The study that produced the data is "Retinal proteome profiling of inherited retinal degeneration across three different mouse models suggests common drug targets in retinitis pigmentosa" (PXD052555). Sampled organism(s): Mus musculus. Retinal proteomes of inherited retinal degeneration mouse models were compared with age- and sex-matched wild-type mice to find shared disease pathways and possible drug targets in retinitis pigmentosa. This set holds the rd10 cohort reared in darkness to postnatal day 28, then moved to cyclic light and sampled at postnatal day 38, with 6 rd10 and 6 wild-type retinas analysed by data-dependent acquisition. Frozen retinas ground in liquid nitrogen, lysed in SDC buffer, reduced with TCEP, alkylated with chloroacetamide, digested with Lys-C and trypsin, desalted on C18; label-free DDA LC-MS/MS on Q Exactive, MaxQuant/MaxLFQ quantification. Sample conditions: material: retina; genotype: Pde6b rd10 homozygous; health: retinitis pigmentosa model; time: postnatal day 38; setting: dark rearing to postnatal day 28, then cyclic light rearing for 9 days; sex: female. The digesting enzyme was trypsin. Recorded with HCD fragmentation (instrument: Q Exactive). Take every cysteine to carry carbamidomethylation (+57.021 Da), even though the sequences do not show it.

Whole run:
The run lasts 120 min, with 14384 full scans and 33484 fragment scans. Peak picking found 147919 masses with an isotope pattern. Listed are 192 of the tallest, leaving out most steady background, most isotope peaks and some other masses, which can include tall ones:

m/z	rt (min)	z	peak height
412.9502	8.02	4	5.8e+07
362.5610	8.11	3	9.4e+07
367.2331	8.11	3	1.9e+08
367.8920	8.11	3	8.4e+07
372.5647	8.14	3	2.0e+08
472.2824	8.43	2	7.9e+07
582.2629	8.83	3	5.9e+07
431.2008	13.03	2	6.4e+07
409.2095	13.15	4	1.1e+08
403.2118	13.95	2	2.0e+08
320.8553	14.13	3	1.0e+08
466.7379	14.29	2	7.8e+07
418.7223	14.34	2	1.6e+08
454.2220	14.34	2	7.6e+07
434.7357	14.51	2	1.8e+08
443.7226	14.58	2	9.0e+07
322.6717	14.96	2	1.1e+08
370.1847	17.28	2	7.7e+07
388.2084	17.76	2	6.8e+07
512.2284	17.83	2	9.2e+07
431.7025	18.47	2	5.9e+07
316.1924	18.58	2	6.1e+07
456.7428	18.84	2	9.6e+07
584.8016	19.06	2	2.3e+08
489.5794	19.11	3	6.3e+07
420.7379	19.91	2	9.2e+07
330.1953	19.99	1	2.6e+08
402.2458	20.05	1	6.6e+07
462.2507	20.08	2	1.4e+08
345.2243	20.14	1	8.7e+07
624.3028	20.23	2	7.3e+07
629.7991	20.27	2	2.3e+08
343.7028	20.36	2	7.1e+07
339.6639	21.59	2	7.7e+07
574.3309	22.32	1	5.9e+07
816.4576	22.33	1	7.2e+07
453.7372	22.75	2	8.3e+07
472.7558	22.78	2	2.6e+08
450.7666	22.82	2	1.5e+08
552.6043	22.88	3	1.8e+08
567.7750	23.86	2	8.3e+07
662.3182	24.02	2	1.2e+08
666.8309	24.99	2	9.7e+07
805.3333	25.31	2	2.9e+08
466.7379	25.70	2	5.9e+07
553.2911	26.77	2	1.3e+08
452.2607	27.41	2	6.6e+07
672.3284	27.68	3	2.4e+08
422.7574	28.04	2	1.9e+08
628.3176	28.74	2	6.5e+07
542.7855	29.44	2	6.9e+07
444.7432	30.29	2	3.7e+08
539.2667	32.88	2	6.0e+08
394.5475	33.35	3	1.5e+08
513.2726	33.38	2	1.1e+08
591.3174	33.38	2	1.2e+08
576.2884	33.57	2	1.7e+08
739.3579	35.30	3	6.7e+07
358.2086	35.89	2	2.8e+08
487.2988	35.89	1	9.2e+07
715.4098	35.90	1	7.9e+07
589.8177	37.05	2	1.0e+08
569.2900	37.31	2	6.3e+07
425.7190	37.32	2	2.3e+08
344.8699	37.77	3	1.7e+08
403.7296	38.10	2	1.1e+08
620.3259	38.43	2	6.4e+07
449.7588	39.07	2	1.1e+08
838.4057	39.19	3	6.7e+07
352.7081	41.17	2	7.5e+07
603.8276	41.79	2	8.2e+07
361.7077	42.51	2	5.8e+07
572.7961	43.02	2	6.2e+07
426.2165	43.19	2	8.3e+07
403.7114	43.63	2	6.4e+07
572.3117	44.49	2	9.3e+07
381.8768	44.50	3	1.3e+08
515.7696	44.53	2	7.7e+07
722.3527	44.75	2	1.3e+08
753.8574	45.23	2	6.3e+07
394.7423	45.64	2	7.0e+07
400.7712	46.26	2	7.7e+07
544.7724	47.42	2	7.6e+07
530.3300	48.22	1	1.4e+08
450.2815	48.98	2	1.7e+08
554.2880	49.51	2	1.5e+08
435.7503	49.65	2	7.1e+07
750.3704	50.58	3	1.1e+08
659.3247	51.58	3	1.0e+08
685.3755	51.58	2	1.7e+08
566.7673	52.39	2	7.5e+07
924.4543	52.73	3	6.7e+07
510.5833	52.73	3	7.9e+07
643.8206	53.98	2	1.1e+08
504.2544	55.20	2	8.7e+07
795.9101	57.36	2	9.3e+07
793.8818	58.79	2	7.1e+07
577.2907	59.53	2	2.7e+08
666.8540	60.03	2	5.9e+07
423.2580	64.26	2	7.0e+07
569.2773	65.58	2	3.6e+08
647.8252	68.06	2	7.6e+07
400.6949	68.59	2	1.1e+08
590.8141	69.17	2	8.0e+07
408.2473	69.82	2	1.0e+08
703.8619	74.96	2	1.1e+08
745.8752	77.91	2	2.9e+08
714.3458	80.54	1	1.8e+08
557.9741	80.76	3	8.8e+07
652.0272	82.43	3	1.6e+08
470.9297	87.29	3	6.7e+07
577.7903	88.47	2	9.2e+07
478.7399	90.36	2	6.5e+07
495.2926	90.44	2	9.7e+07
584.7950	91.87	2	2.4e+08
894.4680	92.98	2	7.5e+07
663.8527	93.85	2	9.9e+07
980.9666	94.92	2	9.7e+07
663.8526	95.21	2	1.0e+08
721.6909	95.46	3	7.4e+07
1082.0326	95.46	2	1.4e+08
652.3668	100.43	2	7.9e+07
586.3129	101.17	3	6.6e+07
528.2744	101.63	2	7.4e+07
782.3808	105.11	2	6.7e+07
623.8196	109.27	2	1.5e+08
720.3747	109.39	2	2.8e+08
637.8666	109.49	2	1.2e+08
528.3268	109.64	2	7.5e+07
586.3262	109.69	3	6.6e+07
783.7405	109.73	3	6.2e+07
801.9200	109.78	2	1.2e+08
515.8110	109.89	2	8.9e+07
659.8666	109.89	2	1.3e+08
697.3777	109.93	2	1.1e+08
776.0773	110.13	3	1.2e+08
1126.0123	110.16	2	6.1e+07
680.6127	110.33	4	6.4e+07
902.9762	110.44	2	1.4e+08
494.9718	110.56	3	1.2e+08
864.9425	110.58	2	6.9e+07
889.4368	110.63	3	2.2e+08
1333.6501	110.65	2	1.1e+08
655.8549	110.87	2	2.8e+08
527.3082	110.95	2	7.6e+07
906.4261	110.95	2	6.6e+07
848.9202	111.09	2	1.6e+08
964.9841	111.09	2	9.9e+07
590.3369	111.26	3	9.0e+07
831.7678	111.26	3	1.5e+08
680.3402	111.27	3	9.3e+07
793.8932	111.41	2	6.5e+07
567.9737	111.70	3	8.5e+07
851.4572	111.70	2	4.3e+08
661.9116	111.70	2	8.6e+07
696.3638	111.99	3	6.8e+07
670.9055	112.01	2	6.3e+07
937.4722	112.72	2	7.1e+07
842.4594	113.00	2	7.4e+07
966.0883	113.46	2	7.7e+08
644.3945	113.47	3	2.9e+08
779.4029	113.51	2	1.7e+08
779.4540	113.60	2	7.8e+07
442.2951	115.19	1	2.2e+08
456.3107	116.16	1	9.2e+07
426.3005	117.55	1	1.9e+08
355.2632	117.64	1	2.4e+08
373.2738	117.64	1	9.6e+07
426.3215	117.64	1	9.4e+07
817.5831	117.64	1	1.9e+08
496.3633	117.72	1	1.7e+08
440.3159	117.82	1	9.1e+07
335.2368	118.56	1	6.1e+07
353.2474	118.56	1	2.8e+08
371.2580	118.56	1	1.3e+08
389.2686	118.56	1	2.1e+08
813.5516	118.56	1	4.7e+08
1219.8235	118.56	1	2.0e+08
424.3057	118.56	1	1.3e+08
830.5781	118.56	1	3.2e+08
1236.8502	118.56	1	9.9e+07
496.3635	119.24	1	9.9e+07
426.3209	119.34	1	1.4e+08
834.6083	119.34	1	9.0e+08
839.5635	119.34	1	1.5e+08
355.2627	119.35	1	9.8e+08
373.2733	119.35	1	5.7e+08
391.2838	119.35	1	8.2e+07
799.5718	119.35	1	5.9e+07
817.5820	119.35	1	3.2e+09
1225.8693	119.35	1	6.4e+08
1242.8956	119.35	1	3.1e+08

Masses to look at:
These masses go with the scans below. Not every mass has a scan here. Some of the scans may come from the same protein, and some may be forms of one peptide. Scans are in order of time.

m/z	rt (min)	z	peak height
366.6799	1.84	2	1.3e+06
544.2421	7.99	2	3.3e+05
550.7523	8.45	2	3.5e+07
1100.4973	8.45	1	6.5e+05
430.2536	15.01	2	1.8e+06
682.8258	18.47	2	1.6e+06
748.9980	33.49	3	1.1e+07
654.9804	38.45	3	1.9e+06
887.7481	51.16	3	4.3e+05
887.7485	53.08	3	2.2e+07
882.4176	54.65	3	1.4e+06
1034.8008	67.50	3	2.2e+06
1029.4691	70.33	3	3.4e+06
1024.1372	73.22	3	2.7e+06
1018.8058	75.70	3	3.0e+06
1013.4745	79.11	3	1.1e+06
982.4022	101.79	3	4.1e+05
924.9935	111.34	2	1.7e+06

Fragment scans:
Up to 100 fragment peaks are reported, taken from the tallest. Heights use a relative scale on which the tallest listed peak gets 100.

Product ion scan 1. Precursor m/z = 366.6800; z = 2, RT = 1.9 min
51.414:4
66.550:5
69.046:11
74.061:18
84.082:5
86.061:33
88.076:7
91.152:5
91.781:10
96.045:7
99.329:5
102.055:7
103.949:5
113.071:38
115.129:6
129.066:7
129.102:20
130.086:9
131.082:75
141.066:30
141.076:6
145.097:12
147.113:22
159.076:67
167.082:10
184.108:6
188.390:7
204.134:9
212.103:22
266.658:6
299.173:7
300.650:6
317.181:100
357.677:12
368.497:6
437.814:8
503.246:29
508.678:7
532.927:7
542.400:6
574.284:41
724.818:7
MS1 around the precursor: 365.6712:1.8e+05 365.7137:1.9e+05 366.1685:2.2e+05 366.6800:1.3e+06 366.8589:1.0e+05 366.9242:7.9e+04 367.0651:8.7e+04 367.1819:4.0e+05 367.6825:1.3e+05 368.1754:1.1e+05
Putative peptide: GTAGEP[Oxidation]GK
Reliability: highly likely, 90%
Could also be: none
From: Collagen alpha-1(I) chain (Col1a1, P11087)
Ion assignments: 147.113 -> y1, 204.134 -> y2, 317.181 -> y3, 503.246 -> y5, 574.284 -> y6, 159.076 -> b2, 129.102 -> y1-H2O, 130.086 -> y1-NH3, 299.173 -> y3-H2O, 141.066 -> b2-H2O, 212.103 -> b3-H2O, 131.082 -> a2, 357.677 -> precursor-H2O++, 129.066 -> int(AG), 74.061 -> imm(T), 84.082 -> imm(K-NH3), 102.055 -> imm(E)

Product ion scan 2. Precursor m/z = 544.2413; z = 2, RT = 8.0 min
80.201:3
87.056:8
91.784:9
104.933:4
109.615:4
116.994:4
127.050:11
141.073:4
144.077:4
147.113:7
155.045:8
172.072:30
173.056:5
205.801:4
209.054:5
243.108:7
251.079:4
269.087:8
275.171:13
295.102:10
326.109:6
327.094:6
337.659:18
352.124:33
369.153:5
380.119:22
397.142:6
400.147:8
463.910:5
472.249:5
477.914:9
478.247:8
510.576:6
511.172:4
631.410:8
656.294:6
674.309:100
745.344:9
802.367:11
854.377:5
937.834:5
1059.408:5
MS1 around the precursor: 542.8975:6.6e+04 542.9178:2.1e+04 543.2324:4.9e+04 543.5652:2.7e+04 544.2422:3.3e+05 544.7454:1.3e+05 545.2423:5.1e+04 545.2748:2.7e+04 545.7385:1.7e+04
Putative peptide: GNNGAP[Oxidation]GNDGAK
Reliability: more likely than not, 70%
Could also be: other (less likely, 30%)
From: Collagen alpha-1(I) chain (Col1a1, P11087), if the peptide is right
Ion assignments: 147.113 -> y1, 275.171 -> y3, 674.309 -> y7, 337.659 -> y7++, 745.344 -> y8, 802.367 -> y9, 172.072 -> b2, 656.294 -> y7-H2O, 155.045 -> b2-NH3, 269.087 -> b3-NH3, 326.109 -> b4-NH3, 397.142 -> b5-NH3, 144.077 -> a2, 173.056 -> int(DG), 243.108 -> int(NGA), 400.147 -> int(P[Oxidation]GND), 87.056 -> imm(N)

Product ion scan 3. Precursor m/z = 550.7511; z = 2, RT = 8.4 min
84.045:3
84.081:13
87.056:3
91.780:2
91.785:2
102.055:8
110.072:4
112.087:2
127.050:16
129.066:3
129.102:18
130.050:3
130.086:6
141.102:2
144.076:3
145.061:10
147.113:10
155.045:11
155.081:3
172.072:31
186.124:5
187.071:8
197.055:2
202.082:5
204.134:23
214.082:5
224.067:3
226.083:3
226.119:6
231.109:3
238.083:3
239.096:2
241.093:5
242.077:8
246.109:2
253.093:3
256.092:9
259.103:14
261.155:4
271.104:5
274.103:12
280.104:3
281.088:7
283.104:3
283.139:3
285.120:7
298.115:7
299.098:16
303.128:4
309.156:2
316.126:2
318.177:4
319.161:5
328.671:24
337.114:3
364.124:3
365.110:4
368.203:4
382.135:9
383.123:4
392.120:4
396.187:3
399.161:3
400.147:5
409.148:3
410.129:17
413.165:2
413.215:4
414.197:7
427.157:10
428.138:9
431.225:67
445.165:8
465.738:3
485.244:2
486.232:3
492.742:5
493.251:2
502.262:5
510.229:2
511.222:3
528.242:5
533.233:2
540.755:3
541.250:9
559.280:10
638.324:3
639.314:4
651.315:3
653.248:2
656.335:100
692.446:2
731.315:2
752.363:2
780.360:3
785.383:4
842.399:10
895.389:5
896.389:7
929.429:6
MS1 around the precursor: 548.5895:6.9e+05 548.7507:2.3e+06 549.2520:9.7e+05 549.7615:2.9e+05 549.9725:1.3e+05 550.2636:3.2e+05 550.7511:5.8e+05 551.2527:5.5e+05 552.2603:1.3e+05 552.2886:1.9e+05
Putative peptide: GNSGEPGAP[Oxidation]GNK
Reliability: highly likely, 90%
Could also be: none
From: Collagen alpha-1(I) chain (Col1a1, P11087)
Ion assignments: 147.113 -> y1, 261.155 -> y2, 318.177 -> y3, 431.225 -> y4, 502.262 -> y5, 559.280 -> y6, 656.335 -> y7, 328.671 -> y7++, 785.383 -> y8, 842.399 -> y9, 929.429 -> y10, 172.072 -> b2, 259.103 -> b3, 316.126 -> b4, 445.165 -> b5, 129.102 -> y1-H2O, 130.086 -> y1-NH3, 413.215 -> y4-H2O, 414.197 -> y4-NH3, 639.314 -> y7-NH3, 155.045 -> b2-NH3, 241.093 -> b3-H2O, 242.077 -> b3-NH3, 298.115 -> b4-H2O, 299.098 -> b4-NH3, 427.157 -> b5-H2O, 428.138 -> b5-NH3, 653.248 -> b8-NH3, 144.076 -> a2, 231.109 -> a3, 127.050 -> int(SG-H2O), 129.066 -> int(GA), 145.061 -> int(SG), 155.081 -> int(PG), 187.071 -> int(GE), 202.082 -> int(NS), 226.119 -> int(PGA), 256.092 -> int(SGE-H2O), 274.103 -> int(SGE), 285.120 -> int(P[Oxidation]GN), 396.187 -> int(PGAP[Oxidation]G), 510.229 -> int(PGAP[Oxidation]GN), 84.045 -> imm(E-H2O), 84.081 -> imm(K-NH3), 87.056 -> imm(N), 102.055 -> imm(E)

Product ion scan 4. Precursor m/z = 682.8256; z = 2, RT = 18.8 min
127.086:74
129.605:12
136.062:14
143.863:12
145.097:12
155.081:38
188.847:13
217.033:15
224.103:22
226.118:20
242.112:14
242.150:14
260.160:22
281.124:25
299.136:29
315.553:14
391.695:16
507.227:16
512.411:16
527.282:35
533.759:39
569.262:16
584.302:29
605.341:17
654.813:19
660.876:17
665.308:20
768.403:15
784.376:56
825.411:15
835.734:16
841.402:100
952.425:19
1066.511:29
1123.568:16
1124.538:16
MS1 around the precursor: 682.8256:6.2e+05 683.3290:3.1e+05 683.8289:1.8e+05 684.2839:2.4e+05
Putative peptide: GPSGPQGP[Oxidation]SGPP[Oxidation]GP[Oxidation]K
Reliability: more likely than not, 70%
Could also be: other (less likely, 30%)
From: Collagen alpha-1(I) chain (Col1a1, P11087), if the peptide is right
Ion assignments: 260.160 -> y2, 527.282 -> y5, 584.302 -> y6, 784.376 -> y8, 841.402 -> y9, 1066.511 -> y11, 533.759 -> y11++, 155.081 -> b2, 242.112 -> b3, 299.136 -> b4, 242.150 -> y2-H2O, 952.425 -> y10-NH3, 224.103 -> b3-H2O, 281.124 -> b4-H2O, 127.086 -> a2, 226.118 -> int(PQ)

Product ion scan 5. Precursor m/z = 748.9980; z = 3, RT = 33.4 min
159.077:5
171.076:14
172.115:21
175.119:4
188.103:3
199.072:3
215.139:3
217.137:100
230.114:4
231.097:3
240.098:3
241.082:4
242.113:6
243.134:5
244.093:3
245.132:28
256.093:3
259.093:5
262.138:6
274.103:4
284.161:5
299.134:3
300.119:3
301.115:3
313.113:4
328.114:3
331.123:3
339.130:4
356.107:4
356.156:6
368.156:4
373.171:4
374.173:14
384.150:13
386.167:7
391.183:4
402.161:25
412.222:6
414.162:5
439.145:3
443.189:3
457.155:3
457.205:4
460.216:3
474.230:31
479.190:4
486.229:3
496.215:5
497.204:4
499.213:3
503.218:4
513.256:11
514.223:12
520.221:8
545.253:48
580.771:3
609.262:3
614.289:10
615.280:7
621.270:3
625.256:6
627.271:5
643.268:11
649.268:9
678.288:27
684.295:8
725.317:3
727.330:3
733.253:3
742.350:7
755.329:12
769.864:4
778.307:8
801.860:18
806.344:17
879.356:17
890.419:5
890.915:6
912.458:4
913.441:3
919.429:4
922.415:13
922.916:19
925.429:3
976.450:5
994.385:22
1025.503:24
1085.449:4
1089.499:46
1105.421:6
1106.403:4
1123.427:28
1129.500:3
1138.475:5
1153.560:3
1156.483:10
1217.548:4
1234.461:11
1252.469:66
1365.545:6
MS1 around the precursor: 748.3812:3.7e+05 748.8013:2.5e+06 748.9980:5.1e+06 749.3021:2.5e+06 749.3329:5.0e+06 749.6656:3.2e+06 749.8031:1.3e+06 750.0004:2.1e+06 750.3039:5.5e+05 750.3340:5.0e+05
Putative peptide: GDTGAP[Oxidation]GAP[Oxidation]GSQGAP[Oxidation]GLQGM[Oxidation]P[Oxidation]GER
Reliability: more likely than not, 65%
Could also be: other (less likely, 35%)
From: Collagen alpha-1(I) chain (Col1a1, P11087), if the peptide is right
Ion assignments: 175.119 -> y1, 474.230 -> y4, 621.270 -> y5, 678.288 -> y6, 806.344 -> y7, 919.429 -> y8, 460.216 -> y8++, 976.450 -> y9, 1089.499 -> y10, 545.253 -> y10++, 580.771 -> y11++, 1217.548 -> y12, 801.860 -> y16++, 922.415 -> y19++, 274.103 -> b3, 331.123 -> b4, 402.161 -> b5, 643.268 -> b8, 1085.449 -> b13, 1156.483 -> b14, 457.205 -> y4-NH3, 614.289 -> y6-CH4SO, 742.350 -> y7-CH4SO, 912.458 -> y9-CH4SO, 1025.503 -> y10-CH4SO, 513.256 -> y10-CH4SO++, 1153.560 -> y12-CH4SO, 769.864 -> y16-CH4SO++, 890.419 -> y19-CH4SO++, 256.093 -> b3-H2O, 313.113 -> b4-H2O, 384.150 -> b5-H2O, 625.256 -> b8-H2O, 1138.475 -> b14-H2O, 230.114 -> int(TGA), 242.113 -> int(GAP[Oxidation]), 284.161 -> int(P[Oxidation]GL), 299.134 -> int(GAP[Oxidation]G), 300.119 -> int(P[Oxidation]GE), 386.167 -> int(P[Oxidation]GSQ), 412.222 -> int(P[Oxidation]GLQ), 443.189 -> int(P[Oxidation]GSQG), 499.213 -> int(P[Oxidation]GAP[Oxidation]GS), 514.223 -> int(P[Oxidation]GSQGA), 890.915 -> y19-CH4SO++ 13C, 922.916 -> y19++ 13C

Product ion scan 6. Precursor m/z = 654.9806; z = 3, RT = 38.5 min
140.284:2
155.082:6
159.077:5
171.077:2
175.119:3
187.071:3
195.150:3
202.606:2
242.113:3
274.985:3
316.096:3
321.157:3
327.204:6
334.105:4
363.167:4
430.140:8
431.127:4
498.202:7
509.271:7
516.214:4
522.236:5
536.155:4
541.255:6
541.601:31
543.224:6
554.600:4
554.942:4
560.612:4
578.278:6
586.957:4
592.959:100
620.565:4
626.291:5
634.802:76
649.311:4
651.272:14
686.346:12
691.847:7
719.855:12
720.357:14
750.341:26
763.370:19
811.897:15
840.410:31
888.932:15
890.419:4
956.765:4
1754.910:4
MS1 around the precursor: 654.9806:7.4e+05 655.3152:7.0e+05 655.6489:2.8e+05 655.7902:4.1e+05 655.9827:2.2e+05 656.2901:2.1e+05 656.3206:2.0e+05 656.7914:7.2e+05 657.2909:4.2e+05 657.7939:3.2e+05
Putative peptide: GEPGPSGLP[Oxidation]GPP[Oxidation]GERGGP[Oxidation]GSR
Reliability: less likely, 35%
Could also be: other (more likely than not, 65%)
From: Collagen alpha-1(I) chain (Col1a1, P11087), if the peptide is right
Ion assignments: 175.119 -> y1, 578.278 -> y12++, 634.802 -> y13++, 719.855 -> y15++, 763.370 -> y16++, 811.897 -> y17++, 840.410 -> y18++, 560.612 -> y18+++, 888.932 -> y19++, 592.959 -> y19+++, 187.071 -> b2, 541.255 -> y11-NH3++, 626.291 -> y13-NH3++, 159.077 -> a2, 242.113 -> int(GPS), 509.271 -> int(PGPSGL), 720.357 -> y15++ 13C

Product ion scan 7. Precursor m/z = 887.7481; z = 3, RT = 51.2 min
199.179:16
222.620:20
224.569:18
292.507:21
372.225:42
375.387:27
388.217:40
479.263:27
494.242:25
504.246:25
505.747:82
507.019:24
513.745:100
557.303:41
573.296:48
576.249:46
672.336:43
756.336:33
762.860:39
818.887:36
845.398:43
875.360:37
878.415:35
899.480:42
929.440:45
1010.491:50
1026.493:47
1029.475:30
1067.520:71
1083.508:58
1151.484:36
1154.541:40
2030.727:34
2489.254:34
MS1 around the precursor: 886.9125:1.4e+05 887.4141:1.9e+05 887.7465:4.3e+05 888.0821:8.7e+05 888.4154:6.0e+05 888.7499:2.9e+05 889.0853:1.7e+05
Putative peptide: GAP[Oxidation]GDRGEAGPPGPAGFAGPP[Oxidation]GADGQP[Oxidation]GAK
Reliability: less likely, 20%
Could also be: GAP[Oxidation]GDRGEAGPP[Oxidation]GPAGFAGPP[Oxidation]GADGQPGAK (less likely, 10%); other (more likely than not, 70%)
Same sequence; the site is what is uncertain.
From: Collagen alpha-1(I) chain (Col1a1, P11087), if the peptide is right
Ion assignments for the first candidate: 388.217 -> y4, 573.296 -> y6, 929.440 -> y10, 1026.493 -> y11, 513.745 -> y11++, 1083.508 -> y12, 1154.541 -> y13, 756.336 -> b8

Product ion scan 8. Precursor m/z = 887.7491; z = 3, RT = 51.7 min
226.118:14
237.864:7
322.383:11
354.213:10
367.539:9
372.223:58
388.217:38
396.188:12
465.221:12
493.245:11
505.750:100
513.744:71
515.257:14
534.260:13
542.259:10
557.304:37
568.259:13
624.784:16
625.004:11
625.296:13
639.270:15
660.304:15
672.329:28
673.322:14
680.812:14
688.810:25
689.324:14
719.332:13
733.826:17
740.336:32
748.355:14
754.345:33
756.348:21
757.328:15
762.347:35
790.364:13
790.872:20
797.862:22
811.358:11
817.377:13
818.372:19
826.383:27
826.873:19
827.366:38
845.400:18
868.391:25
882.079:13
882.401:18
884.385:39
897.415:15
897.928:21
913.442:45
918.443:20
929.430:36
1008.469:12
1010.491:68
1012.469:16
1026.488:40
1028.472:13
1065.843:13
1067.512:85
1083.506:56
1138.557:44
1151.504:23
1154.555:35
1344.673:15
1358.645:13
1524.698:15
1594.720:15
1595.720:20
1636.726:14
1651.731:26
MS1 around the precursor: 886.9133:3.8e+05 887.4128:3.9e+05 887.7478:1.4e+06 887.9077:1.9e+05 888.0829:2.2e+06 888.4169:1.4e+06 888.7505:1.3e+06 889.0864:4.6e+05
Putative peptide: GAP[Oxidation]GDRGEAGPP[Oxidation]GPAGFAGPP[Oxidation]GADGQPGAK
Reliability: about even, 55%
Could also be: other (about even, 45%)
From: Collagen alpha-1(I) chain (Col1a1, P11087), if the peptide is right
Ion assignments: 372.223 -> y4, 557.304 -> y6, 672.329 -> y7, 913.442 -> y10, 1010.491 -> y11, 505.750 -> y11++, 1067.512 -> y12, 534.260 -> y12++, 1138.557 -> y13, 827.366 -> b9, 884.385 -> b10, 1151.504 -> b13, 624.784 -> b14++, 660.304 -> b15++, 688.810 -> b16++, 762.347 -> b17++, 1594.720 -> b18, 797.862 -> b18++, 1651.731 -> b19, 826.383 -> b19++, 354.213 -> y4-H2O, 817.377 -> b19-H2O++, 882.079 -> precursor-NH3+++, 226.118 -> int(QP), 396.188 -> int(P[Oxidation]GPAG), 1595.720 -> b18 13C

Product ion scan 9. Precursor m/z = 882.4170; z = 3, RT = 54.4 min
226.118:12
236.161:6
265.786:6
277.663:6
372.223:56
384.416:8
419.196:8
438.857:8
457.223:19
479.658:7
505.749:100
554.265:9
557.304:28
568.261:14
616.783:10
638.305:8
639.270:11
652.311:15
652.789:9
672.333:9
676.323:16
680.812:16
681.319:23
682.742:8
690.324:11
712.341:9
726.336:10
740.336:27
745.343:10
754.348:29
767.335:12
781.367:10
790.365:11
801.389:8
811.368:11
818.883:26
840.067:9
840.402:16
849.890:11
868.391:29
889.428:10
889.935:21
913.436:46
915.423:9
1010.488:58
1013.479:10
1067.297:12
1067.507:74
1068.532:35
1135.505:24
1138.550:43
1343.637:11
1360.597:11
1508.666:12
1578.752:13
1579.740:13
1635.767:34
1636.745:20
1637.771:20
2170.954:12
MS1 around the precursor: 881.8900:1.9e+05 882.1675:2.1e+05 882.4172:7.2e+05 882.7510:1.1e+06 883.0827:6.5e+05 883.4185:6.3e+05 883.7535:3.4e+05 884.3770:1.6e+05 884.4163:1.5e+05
Putative peptide: GAPGDRGEAGPP[Oxidation]GPAGFAGPP[Oxidation]GADGQPGAK
Reliability: more likely than not, 70%
Could also be: other (less likely, 30%)
From: Collagen alpha-1(I) chain (Col1a1, P11087), if the peptide is right
Ion assignments: 372.223 -> y4, 557.304 -> y6, 672.333 -> y7, 913.436 -> y10, 457.223 -> y10++, 1010.488 -> y11, 505.749 -> y11++, 1067.507 -> y12, 1138.550 -> y13, 889.428 -> y20++, 226.118 -> b3, 554.265 -> b6, 740.336 -> b8, 811.368 -> b9, 868.391 -> b10, 1135.505 -> b13, 568.261 -> b13++, 616.783 -> b14++, 652.311 -> b15++, 1360.597 -> b16, 680.812 -> b16++, 754.348 -> b17++, 1578.752 -> b18, 1635.767 -> b19, 726.336 -> y8-NH3, 745.343 -> b17-H2O++, 781.367 -> b18-NH3++, 712.341 -> a8, 681.319 -> b16++ 13C, 889.935 -> y20++ 13C

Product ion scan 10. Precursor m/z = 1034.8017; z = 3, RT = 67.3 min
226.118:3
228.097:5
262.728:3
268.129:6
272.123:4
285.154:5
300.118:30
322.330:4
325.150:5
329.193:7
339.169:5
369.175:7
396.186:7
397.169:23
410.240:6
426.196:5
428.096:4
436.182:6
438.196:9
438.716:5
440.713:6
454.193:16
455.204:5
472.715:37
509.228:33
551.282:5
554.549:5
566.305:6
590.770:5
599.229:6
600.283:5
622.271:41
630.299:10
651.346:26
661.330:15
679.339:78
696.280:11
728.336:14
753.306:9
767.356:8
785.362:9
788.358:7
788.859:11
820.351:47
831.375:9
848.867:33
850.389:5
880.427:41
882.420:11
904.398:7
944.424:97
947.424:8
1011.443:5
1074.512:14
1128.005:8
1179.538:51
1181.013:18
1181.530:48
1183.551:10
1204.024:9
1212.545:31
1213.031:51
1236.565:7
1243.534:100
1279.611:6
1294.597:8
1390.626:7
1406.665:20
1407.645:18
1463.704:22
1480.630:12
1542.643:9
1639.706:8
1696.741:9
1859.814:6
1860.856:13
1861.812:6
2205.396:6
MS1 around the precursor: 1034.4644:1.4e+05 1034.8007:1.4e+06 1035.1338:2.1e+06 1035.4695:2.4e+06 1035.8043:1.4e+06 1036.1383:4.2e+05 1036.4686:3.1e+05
Putative peptide: GLP[Oxidation]GPP[Oxidation]GAP[Oxidation]GPQGFQGPP[Oxidation]GEP[Oxidation]GEP[Oxidation]GGSGPM[Oxidation]GPR
Reliability: less likely, 35%
Could also be: other (more likely than not, 65%)
From: Collagen alpha-1(I) chain (Col1a1, P11087), if the peptide is right
Ion assignments: 329.193 -> y3, 630.299 -> y6, 831.375 -> y9, 944.424 -> y10, 472.715 -> y10++, 1243.534 -> y13, 622.271 -> y13++, 1542.643 -> y16, 1639.706 -> y17, 820.351 -> y17++, 848.867 -> y18++, 551.282 -> b6, 679.339 -> b8, 1074.512 -> b12, 1406.665 -> b15, 1463.704 -> b16, 566.305 -> y6-CH4SO, 880.427 -> y10-CH4SO, 440.713 -> y10-CH4SO++, 1179.538 -> y13-CH4SO, 788.358 -> y17-CH4SO++, 1204.024 -> y25-NH3++, 661.330 -> b8-H2O, 651.346 -> a8, 226.118 -> int(PQ), 228.097 -> int(P[Oxidation]GG), 268.129 -> int(P[Oxidation]GP), 300.118 -> int(P[Oxidation]GE), 325.150 -> int(GPP[Oxidation]G), 396.186 -> int(P[Oxidation]GPQ), 397.169 -> int(PP[Oxidation]GE), 438.196 -> int(P[Oxidation]GPP[Oxidation]G), 599.229 -> int(P[Oxidation]GEP[Oxidation]GE), 788.859 -> y17-CH4SO++ 13C

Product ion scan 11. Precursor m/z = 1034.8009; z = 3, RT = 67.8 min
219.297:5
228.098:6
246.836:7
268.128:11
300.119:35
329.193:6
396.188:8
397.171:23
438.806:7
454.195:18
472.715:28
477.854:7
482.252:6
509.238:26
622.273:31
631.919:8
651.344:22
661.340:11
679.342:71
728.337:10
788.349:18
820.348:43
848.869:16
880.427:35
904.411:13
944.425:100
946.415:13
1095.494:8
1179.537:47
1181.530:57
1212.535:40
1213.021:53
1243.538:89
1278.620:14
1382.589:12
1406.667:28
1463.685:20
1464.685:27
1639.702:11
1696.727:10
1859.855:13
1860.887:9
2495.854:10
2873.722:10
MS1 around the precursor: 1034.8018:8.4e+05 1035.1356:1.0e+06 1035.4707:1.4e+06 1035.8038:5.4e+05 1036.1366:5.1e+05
Putative peptide: GLP[Oxidation]GP[Oxidation]PGAP[Oxidation]GPQGFQGPP[Oxidation]GEP[Oxidation]GEP[Oxidation]GGSGPM[Oxidation]GPR
Reliability: less likely, 20%
Could also be: GLP[Oxidation]GPP[Oxidation]GAP[Oxidation]GPQGFQGP[Oxidation]PGEP[Oxidation]GEP[Oxidation]GGSGPM[Oxidation]GPR (less likely, 20%); other (about even, 60%)
Same sequence; the site is what is uncertain.
From: Collagen alpha-1(I) chain (Col1a1, P11087), if the peptide is right
Ion assignments for the first candidate: 329.193 -> y3, 944.425 -> y10, 472.715 -> y10++, 1243.538 -> y13, 622.273 -> y13++, 1639.702 -> y17, 820.348 -> y17++, 1696.727 -> y18, 848.869 -> y18++, 1212.535 -> y25++, 679.342 -> b8, 1278.620 -> b14, 1406.667 -> b15, 1463.685 -> b16, 1859.855 -> b20, 880.427 -> y10-CH4SO, 1179.537 -> y13-CH4SO, 651.344 -> a8, 228.098 -> int(P[Oxidation]GG), 268.128 -> int(GP[Oxidation]P), 300.119 -> int(P[Oxidation]GE), 396.188 -> int(P[Oxidation]GPQ), 397.171 -> int(PP[Oxidation]GE), 509.238 -> int(P[Oxidation]GP[Oxidation]PGA), 1464.685 -> b16 13C

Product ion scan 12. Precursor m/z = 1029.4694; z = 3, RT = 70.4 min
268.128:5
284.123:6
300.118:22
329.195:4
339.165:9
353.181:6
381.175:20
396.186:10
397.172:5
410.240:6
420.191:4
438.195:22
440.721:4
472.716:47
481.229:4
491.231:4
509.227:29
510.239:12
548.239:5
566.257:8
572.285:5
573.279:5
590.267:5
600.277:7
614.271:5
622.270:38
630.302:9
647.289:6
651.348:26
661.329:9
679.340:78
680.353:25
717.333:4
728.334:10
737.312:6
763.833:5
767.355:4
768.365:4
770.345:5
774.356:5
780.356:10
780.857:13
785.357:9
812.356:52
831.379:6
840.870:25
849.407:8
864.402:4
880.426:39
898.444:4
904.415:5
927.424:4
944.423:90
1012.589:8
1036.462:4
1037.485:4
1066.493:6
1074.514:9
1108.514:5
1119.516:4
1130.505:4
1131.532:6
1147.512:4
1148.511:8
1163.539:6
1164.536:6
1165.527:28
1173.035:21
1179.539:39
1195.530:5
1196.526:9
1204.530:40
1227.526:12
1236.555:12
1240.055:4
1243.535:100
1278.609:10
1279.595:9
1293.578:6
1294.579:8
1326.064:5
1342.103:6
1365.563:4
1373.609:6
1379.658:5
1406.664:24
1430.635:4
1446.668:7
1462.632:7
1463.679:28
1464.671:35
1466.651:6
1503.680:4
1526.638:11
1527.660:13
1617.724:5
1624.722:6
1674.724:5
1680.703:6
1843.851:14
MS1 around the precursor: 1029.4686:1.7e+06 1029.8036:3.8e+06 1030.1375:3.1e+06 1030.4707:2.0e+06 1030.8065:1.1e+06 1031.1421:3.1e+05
Putative peptide: GLP[Oxidation]GPP[Oxidation]GAP[Oxidation]GPQGFQGPPGEP[Oxidation]GEP[Oxidation]GGSGPM[Oxidation]GPR
Reliability: more likely than not, 65%
Could also be: other (less likely, 35%)
From: Collagen alpha-1(I) chain (Col1a1, P11087), if the peptide is right
Ion assignments: 329.195 -> y3, 573.279 -> y5, 630.302 -> y6, 717.333 -> y7, 774.356 -> y8, 831.379 -> y9, 944.423 -> y10, 472.716 -> y10++, 1243.535 -> y13, 622.270 -> y13++, 1526.638 -> y16, 763.833 -> y16++, 812.356 -> y17++, 1680.703 -> y18, 840.870 -> y18++, 1204.530 -> y25++, 1240.055 -> y26++, 1373.609 -> y29++, 679.340 -> b8, 849.407 -> b10, 1074.514 -> b12, 1131.532 -> b13, 1278.609 -> b14, 1406.664 -> b15, 1463.679 -> b16, 1843.851 -> b20, 880.426 -> y10-CH4SO, 1066.493 -> y12-CH4SO, 1179.539 -> y13-CH4SO, 780.356 -> y17-CH4SO++, 1195.530 -> y25-H2O++, 661.329 -> b8-H2O, 1446.668 -> b16-NH3, 651.348 -> a8, 268.128 -> int(P[Oxidation]GP), 284.123 -> int(PGE), 300.118 -> int(GEP[Oxidation]), 339.165 -> int(PP[Oxidation]GA), 381.175 -> int(P[Oxidation]GPP[Oxidation]), 396.186 -> int(P[Oxidation]GPQ), 397.172 -> int(PGEP[Oxidation]), 438.195 -> int(P[Oxidation]GPP[Oxidation]G), 600.277 -> int(P[Oxidation]GPQGF), 780.857 -> y17-CH4SO++ 13C, 1464.671 -> b16 13C

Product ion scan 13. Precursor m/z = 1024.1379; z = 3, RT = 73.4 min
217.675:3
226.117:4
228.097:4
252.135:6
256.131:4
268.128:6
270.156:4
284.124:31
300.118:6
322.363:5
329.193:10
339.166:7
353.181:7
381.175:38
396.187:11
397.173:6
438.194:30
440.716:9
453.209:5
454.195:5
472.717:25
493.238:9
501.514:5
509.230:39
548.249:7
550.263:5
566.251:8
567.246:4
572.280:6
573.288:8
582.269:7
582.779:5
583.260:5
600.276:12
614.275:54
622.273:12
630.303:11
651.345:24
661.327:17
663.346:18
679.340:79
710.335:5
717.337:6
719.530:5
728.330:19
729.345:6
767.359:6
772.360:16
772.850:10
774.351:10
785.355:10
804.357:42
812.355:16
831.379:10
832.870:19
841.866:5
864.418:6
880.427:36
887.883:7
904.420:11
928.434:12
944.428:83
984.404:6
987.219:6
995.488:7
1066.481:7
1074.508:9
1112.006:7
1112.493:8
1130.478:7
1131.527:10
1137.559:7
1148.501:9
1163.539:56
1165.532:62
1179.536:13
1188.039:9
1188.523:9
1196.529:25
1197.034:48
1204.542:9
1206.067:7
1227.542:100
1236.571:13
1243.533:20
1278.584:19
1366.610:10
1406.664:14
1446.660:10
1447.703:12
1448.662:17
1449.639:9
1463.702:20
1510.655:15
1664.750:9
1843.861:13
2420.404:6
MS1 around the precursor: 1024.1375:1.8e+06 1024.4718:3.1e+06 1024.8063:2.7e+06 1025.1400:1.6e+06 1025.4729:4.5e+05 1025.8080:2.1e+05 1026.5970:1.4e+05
Putative peptide: GLP[Oxidation]GPP[Oxidation]GAP[Oxidation]GPQGFQGPPGEPGEP[Oxidation]GGSGPM[Oxidation]GPR
Reliability: less likely, 35%
Could also be: other (more likely than not, 65%)
From: Collagen alpha-1(I) chain (Col1a1, P11087), if the peptide is right
Ion assignments: 329.193 -> y3, 573.288 -> y5, 630.303 -> y6, 717.337 -> y7, 774.351 -> y8, 831.379 -> y9, 944.428 -> y10, 472.717 -> y10++, 1130.478 -> y12, 1227.542 -> y13, 614.275 -> y13++, 1510.655 -> y16, 804.357 -> y17++, 1664.750 -> y18, 832.870 -> y18++, 1196.529 -> y25++, 679.340 -> b8, 1074.508 -> b12, 1131.527 -> b13, 1406.664 -> b15, 1463.702 -> b16, 1843.861 -> b20, 880.427 -> y10-CH4SO, 440.716 -> y10-CH4SO++, 1112.493 -> y12-H2O, 1163.539 -> y13-CH4SO, 772.360 -> y17-CH4SO++, 887.883 -> y19-H2O++, 1188.039 -> y25-NH3++, 661.327 -> b8-H2O, 1446.660 -> b16-NH3, 651.345 -> a8, 226.117 -> int(PQ), 228.097 -> int(P[Oxidation]GG), 252.135 -> int(GPP), 268.128 -> int(P[Oxidation]GP), 284.124 -> int(PGE), 300.118 -> int(GEP[Oxidation]), 339.166 -> int(PP[Oxidation]GA), 381.175 -> int(P[Oxidation]GPP[Oxidation]), 396.187 -> int(P[Oxidation]GPQ), 397.173 -> int(PGEP[Oxidation]), 453.209 -> int(P[Oxidation]GPQG), 454.195 -> int(PGEP[Oxidation]G), 600.276 -> int(P[Oxidation]GPQGF), 1197.034 -> y25++ 13C

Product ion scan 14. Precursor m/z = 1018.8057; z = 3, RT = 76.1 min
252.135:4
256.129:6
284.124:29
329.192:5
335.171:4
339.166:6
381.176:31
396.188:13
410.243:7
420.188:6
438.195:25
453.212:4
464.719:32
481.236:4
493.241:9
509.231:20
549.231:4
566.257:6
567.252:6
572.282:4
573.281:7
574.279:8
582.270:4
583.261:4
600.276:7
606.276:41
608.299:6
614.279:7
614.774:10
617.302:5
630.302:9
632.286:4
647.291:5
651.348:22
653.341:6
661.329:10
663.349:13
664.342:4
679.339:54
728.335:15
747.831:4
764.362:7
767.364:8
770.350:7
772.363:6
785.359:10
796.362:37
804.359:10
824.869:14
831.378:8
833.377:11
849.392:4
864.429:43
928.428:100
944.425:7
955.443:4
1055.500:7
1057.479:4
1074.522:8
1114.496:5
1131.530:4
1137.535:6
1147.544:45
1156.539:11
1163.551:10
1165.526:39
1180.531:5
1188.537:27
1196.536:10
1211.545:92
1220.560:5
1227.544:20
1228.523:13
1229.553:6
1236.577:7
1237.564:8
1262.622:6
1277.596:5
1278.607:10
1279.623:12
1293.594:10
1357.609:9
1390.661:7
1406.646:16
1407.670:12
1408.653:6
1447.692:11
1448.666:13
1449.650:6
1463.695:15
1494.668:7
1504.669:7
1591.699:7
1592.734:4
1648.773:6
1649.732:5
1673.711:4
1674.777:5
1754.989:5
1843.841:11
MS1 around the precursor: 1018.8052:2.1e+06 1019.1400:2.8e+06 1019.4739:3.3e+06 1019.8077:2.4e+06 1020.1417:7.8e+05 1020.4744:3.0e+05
Putative peptide: GLP[Oxidation]GPP[Oxidation]GAP[Oxidation]GPQGFQGPPGEPGEPGGSGPM[Oxidation]GPR
Reliability: more likely than not, 65%
Could also be: other (less likely, 35%)
From: Collagen alpha-1(I) chain (Col1a1, P11087), if the peptide is right
Ion assignments: 329.192 -> y3, 573.281 -> y5, 630.302 -> y6, 831.378 -> y9, 928.428 -> y10, 464.719 -> y10++, 1057.479 -> y11, 1114.496 -> y12, 1211.545 -> y13, 606.276 -> y13++, 1494.668 -> y16, 747.831 -> y16++, 1591.699 -> y17, 796.362 -> y17++, 824.869 -> y18++, 1188.537 -> y25++, 1357.609 -> y29++, 608.299 -> b7, 679.339 -> b8, 1074.522 -> b12, 1131.530 -> b13, 1278.607 -> b14, 1406.646 -> b15, 1463.695 -> b16, 1843.841 -> b20, 864.429 -> y10-CH4SO, 549.231 -> y12-NH3++, 1147.544 -> y13-CH4SO, 574.279 -> y13-CH4SO++, 764.362 -> y17-CH4SO++, 1156.539 -> y25-CH4SO++, 661.329 -> b8-H2O, 651.348 -> a8, 252.135 -> int(GPP), 284.124 -> int(PGE), 339.166 -> int(PP[Oxidation]GA), 381.176 -> int(P[Oxidation]GPP[Oxidation]), 396.188 -> int(P[Oxidation]GPQ), 438.195 -> int(P[Oxidation]GPP[Oxidation]G), 453.212 -> int(P[Oxidation]GPQG), 509.231 -> int(P[Oxidation]GPP[Oxidation]GA), 600.276 -> int(P[Oxidation]GPQGF)

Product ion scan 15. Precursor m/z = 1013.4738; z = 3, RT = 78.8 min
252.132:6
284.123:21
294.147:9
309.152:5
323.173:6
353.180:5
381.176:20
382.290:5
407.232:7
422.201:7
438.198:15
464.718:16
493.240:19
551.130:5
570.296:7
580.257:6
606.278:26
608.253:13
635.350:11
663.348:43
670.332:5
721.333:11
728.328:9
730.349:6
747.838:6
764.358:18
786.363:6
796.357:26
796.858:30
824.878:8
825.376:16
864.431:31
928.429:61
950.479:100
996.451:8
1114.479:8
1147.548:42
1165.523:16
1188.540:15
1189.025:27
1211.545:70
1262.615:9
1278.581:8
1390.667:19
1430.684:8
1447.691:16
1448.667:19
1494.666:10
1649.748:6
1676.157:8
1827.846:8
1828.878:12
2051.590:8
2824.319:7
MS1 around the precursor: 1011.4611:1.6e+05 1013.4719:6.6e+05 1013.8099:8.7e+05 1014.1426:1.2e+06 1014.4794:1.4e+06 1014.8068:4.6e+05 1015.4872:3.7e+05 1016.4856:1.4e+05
Putative peptide: GLP[Oxidation]GPPGAP[Oxidation]GPQGFQGPPGEPGEP[Oxidation]GGSGPMGPR
Reliability: less likely, 30%
Could also be: other (more likely than not, 70%)
From: Collagen alpha-1(I) chain (Col1a1, P11087), if the peptide is right
Ion assignments: 928.429 -> y10, 464.718 -> y10++, 1114.479 -> y12, 1211.545 -> y13, 606.278 -> y13++, 1494.666 -> y16, 747.838 -> y16++, 796.357 -> y17++, 824.878 -> y18++, 1188.540 -> y25++, 663.348 -> b8, 1262.615 -> b14, 1390.667 -> b15, 1447.691 -> b16, 1827.846 -> b20, 323.173 -> b4-H2O, 1430.684 -> b16-NH3, 635.350 -> a8, 252.132 -> int(GPP), 284.123 -> int(PGE), 381.176 -> int(PPGE), 422.201 -> int(P[Oxidation]GPPG), 438.198 -> int(PGEPG), 493.240 -> int(P[Oxidation]GPPGA), 796.858 -> y17++ 13C

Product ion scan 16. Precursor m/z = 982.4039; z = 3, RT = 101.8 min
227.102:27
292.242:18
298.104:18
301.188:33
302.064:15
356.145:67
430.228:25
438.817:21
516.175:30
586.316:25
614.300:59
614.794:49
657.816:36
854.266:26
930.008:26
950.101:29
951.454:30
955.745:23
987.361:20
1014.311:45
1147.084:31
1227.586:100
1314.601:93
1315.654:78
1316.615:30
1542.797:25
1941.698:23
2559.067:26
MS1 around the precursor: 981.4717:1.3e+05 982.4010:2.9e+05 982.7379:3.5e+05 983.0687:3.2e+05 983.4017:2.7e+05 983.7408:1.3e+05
Putative peptide: EGECCAFCPEEYVSPNSEDVGVEGPK
Reliability: highly likely, 90%
Could also be: none
From: Collagen alpha-1(I) chain (Col1a1, P11087)
Ion assignments: 301.188 -> y3, 430.228 -> y4, 586.316 -> y6, 1227.586 -> y12, 614.300 -> y12++, 1314.601 -> y13, 657.816 -> y13++, 854.266 -> b7, 1014.311 -> b8, 298.104 -> b3-H2O, 227.102 -> int(PE), 356.145 -> int(PEE), 516.175 -> int(CPEE)

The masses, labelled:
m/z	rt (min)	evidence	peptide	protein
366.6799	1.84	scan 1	GTAGEP[Oxidation]GK	Col1a1
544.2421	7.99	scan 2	GNNGAP[Oxidation]GNDGAK (uncertain)	Col1a1, if the peptide is right
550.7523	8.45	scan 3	GNSGEPGAP[Oxidation]GNK	Col1a1
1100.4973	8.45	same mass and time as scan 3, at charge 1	GNSGEPGAP[Oxidation]GNK	Col1a1
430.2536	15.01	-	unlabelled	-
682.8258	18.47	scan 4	GPSGPQGP[Oxidation]SGPP[Oxidation]GP[Oxidation]K (uncertain)	Col1a1, if the peptide is right
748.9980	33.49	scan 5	GDTGAP[Oxidation]GAP[Oxidation]GSQGAP[Oxidation]GLQGM[Oxidation]P[Oxidation]GER (uncertain)	Col1a1, if the peptide is right
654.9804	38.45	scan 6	GEPGPSGLP[Oxidation]GPP[Oxidation]GERGGP[Oxidation]GSR (only a guess)	Col1a1, if the peptide is right
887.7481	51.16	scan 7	GAP[Oxidation]GDRGEAGPPGPAGFAGPP[Oxidation]GADGQP[Oxidation]GAK (only a guess)	Col1a1, if the peptide is right
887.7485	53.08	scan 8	GAP[Oxidation]GDRGEAGPP[Oxidation]GPAGFAGPP[Oxidation]GADGQPGAK (uncertain)	Col1a1, if the peptide is right
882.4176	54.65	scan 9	GAPGDRGEAGPP[Oxidation]GPAGFAGPP[Oxidation]GADGQPGAK (uncertain)	Col1a1, if the peptide is right
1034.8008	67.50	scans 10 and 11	GLP[Oxidation]GPP[Oxidation]GAP[Oxidation]GPQGFQGPP[Oxidation]GEP[Oxidation]GEP[Oxidation]GGSGPM[Oxidation]GPR (only a guess)	Col1a1, if the peptide is right
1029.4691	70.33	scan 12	GLP[Oxidation]GPP[Oxidation]GAP[Oxidation]GPQGFQGPPGEP[Oxidation]GEP[Oxidation]GGSGPM[Oxidation]GPR (uncertain)	Col1a1, if the peptide is right
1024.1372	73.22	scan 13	GLP[Oxidation]GPP[Oxidation]GAP[Oxidation]GPQGFQGPPGEPGEP[Oxidation]GGSGPM[Oxidation]GPR (only a guess)	Col1a1, if the peptide is right
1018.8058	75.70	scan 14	GLP[Oxidation]GPP[Oxidation]GAP[Oxidation]GPQGFQGPPGEPGEPGGSGPM[Oxidation]GPR (uncertain)	Col1a1, if the peptide is right
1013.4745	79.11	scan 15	GLP[Oxidation]GPPGAP[Oxidation]GPQGFQGPPGEPGEP[Oxidation]GGSGPMGPR (only a guess)	Col1a1, if the peptide is right
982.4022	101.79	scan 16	EGECCAFCPEEYVSPNSEDVGVEGPK	Col1a1
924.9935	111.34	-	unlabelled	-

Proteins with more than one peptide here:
- Scans 1, 3 and 16: 3 peptides of Collagen alpha-1(I) chain (Col1a1, P11087). These scans cover residues 79-104, 420-431 and 576-583 of its 1453 residues. Scans 2, 4, 5, 6, 7, 8, 9, 10, 11, 12, 13, 14 and 15 may belong here too.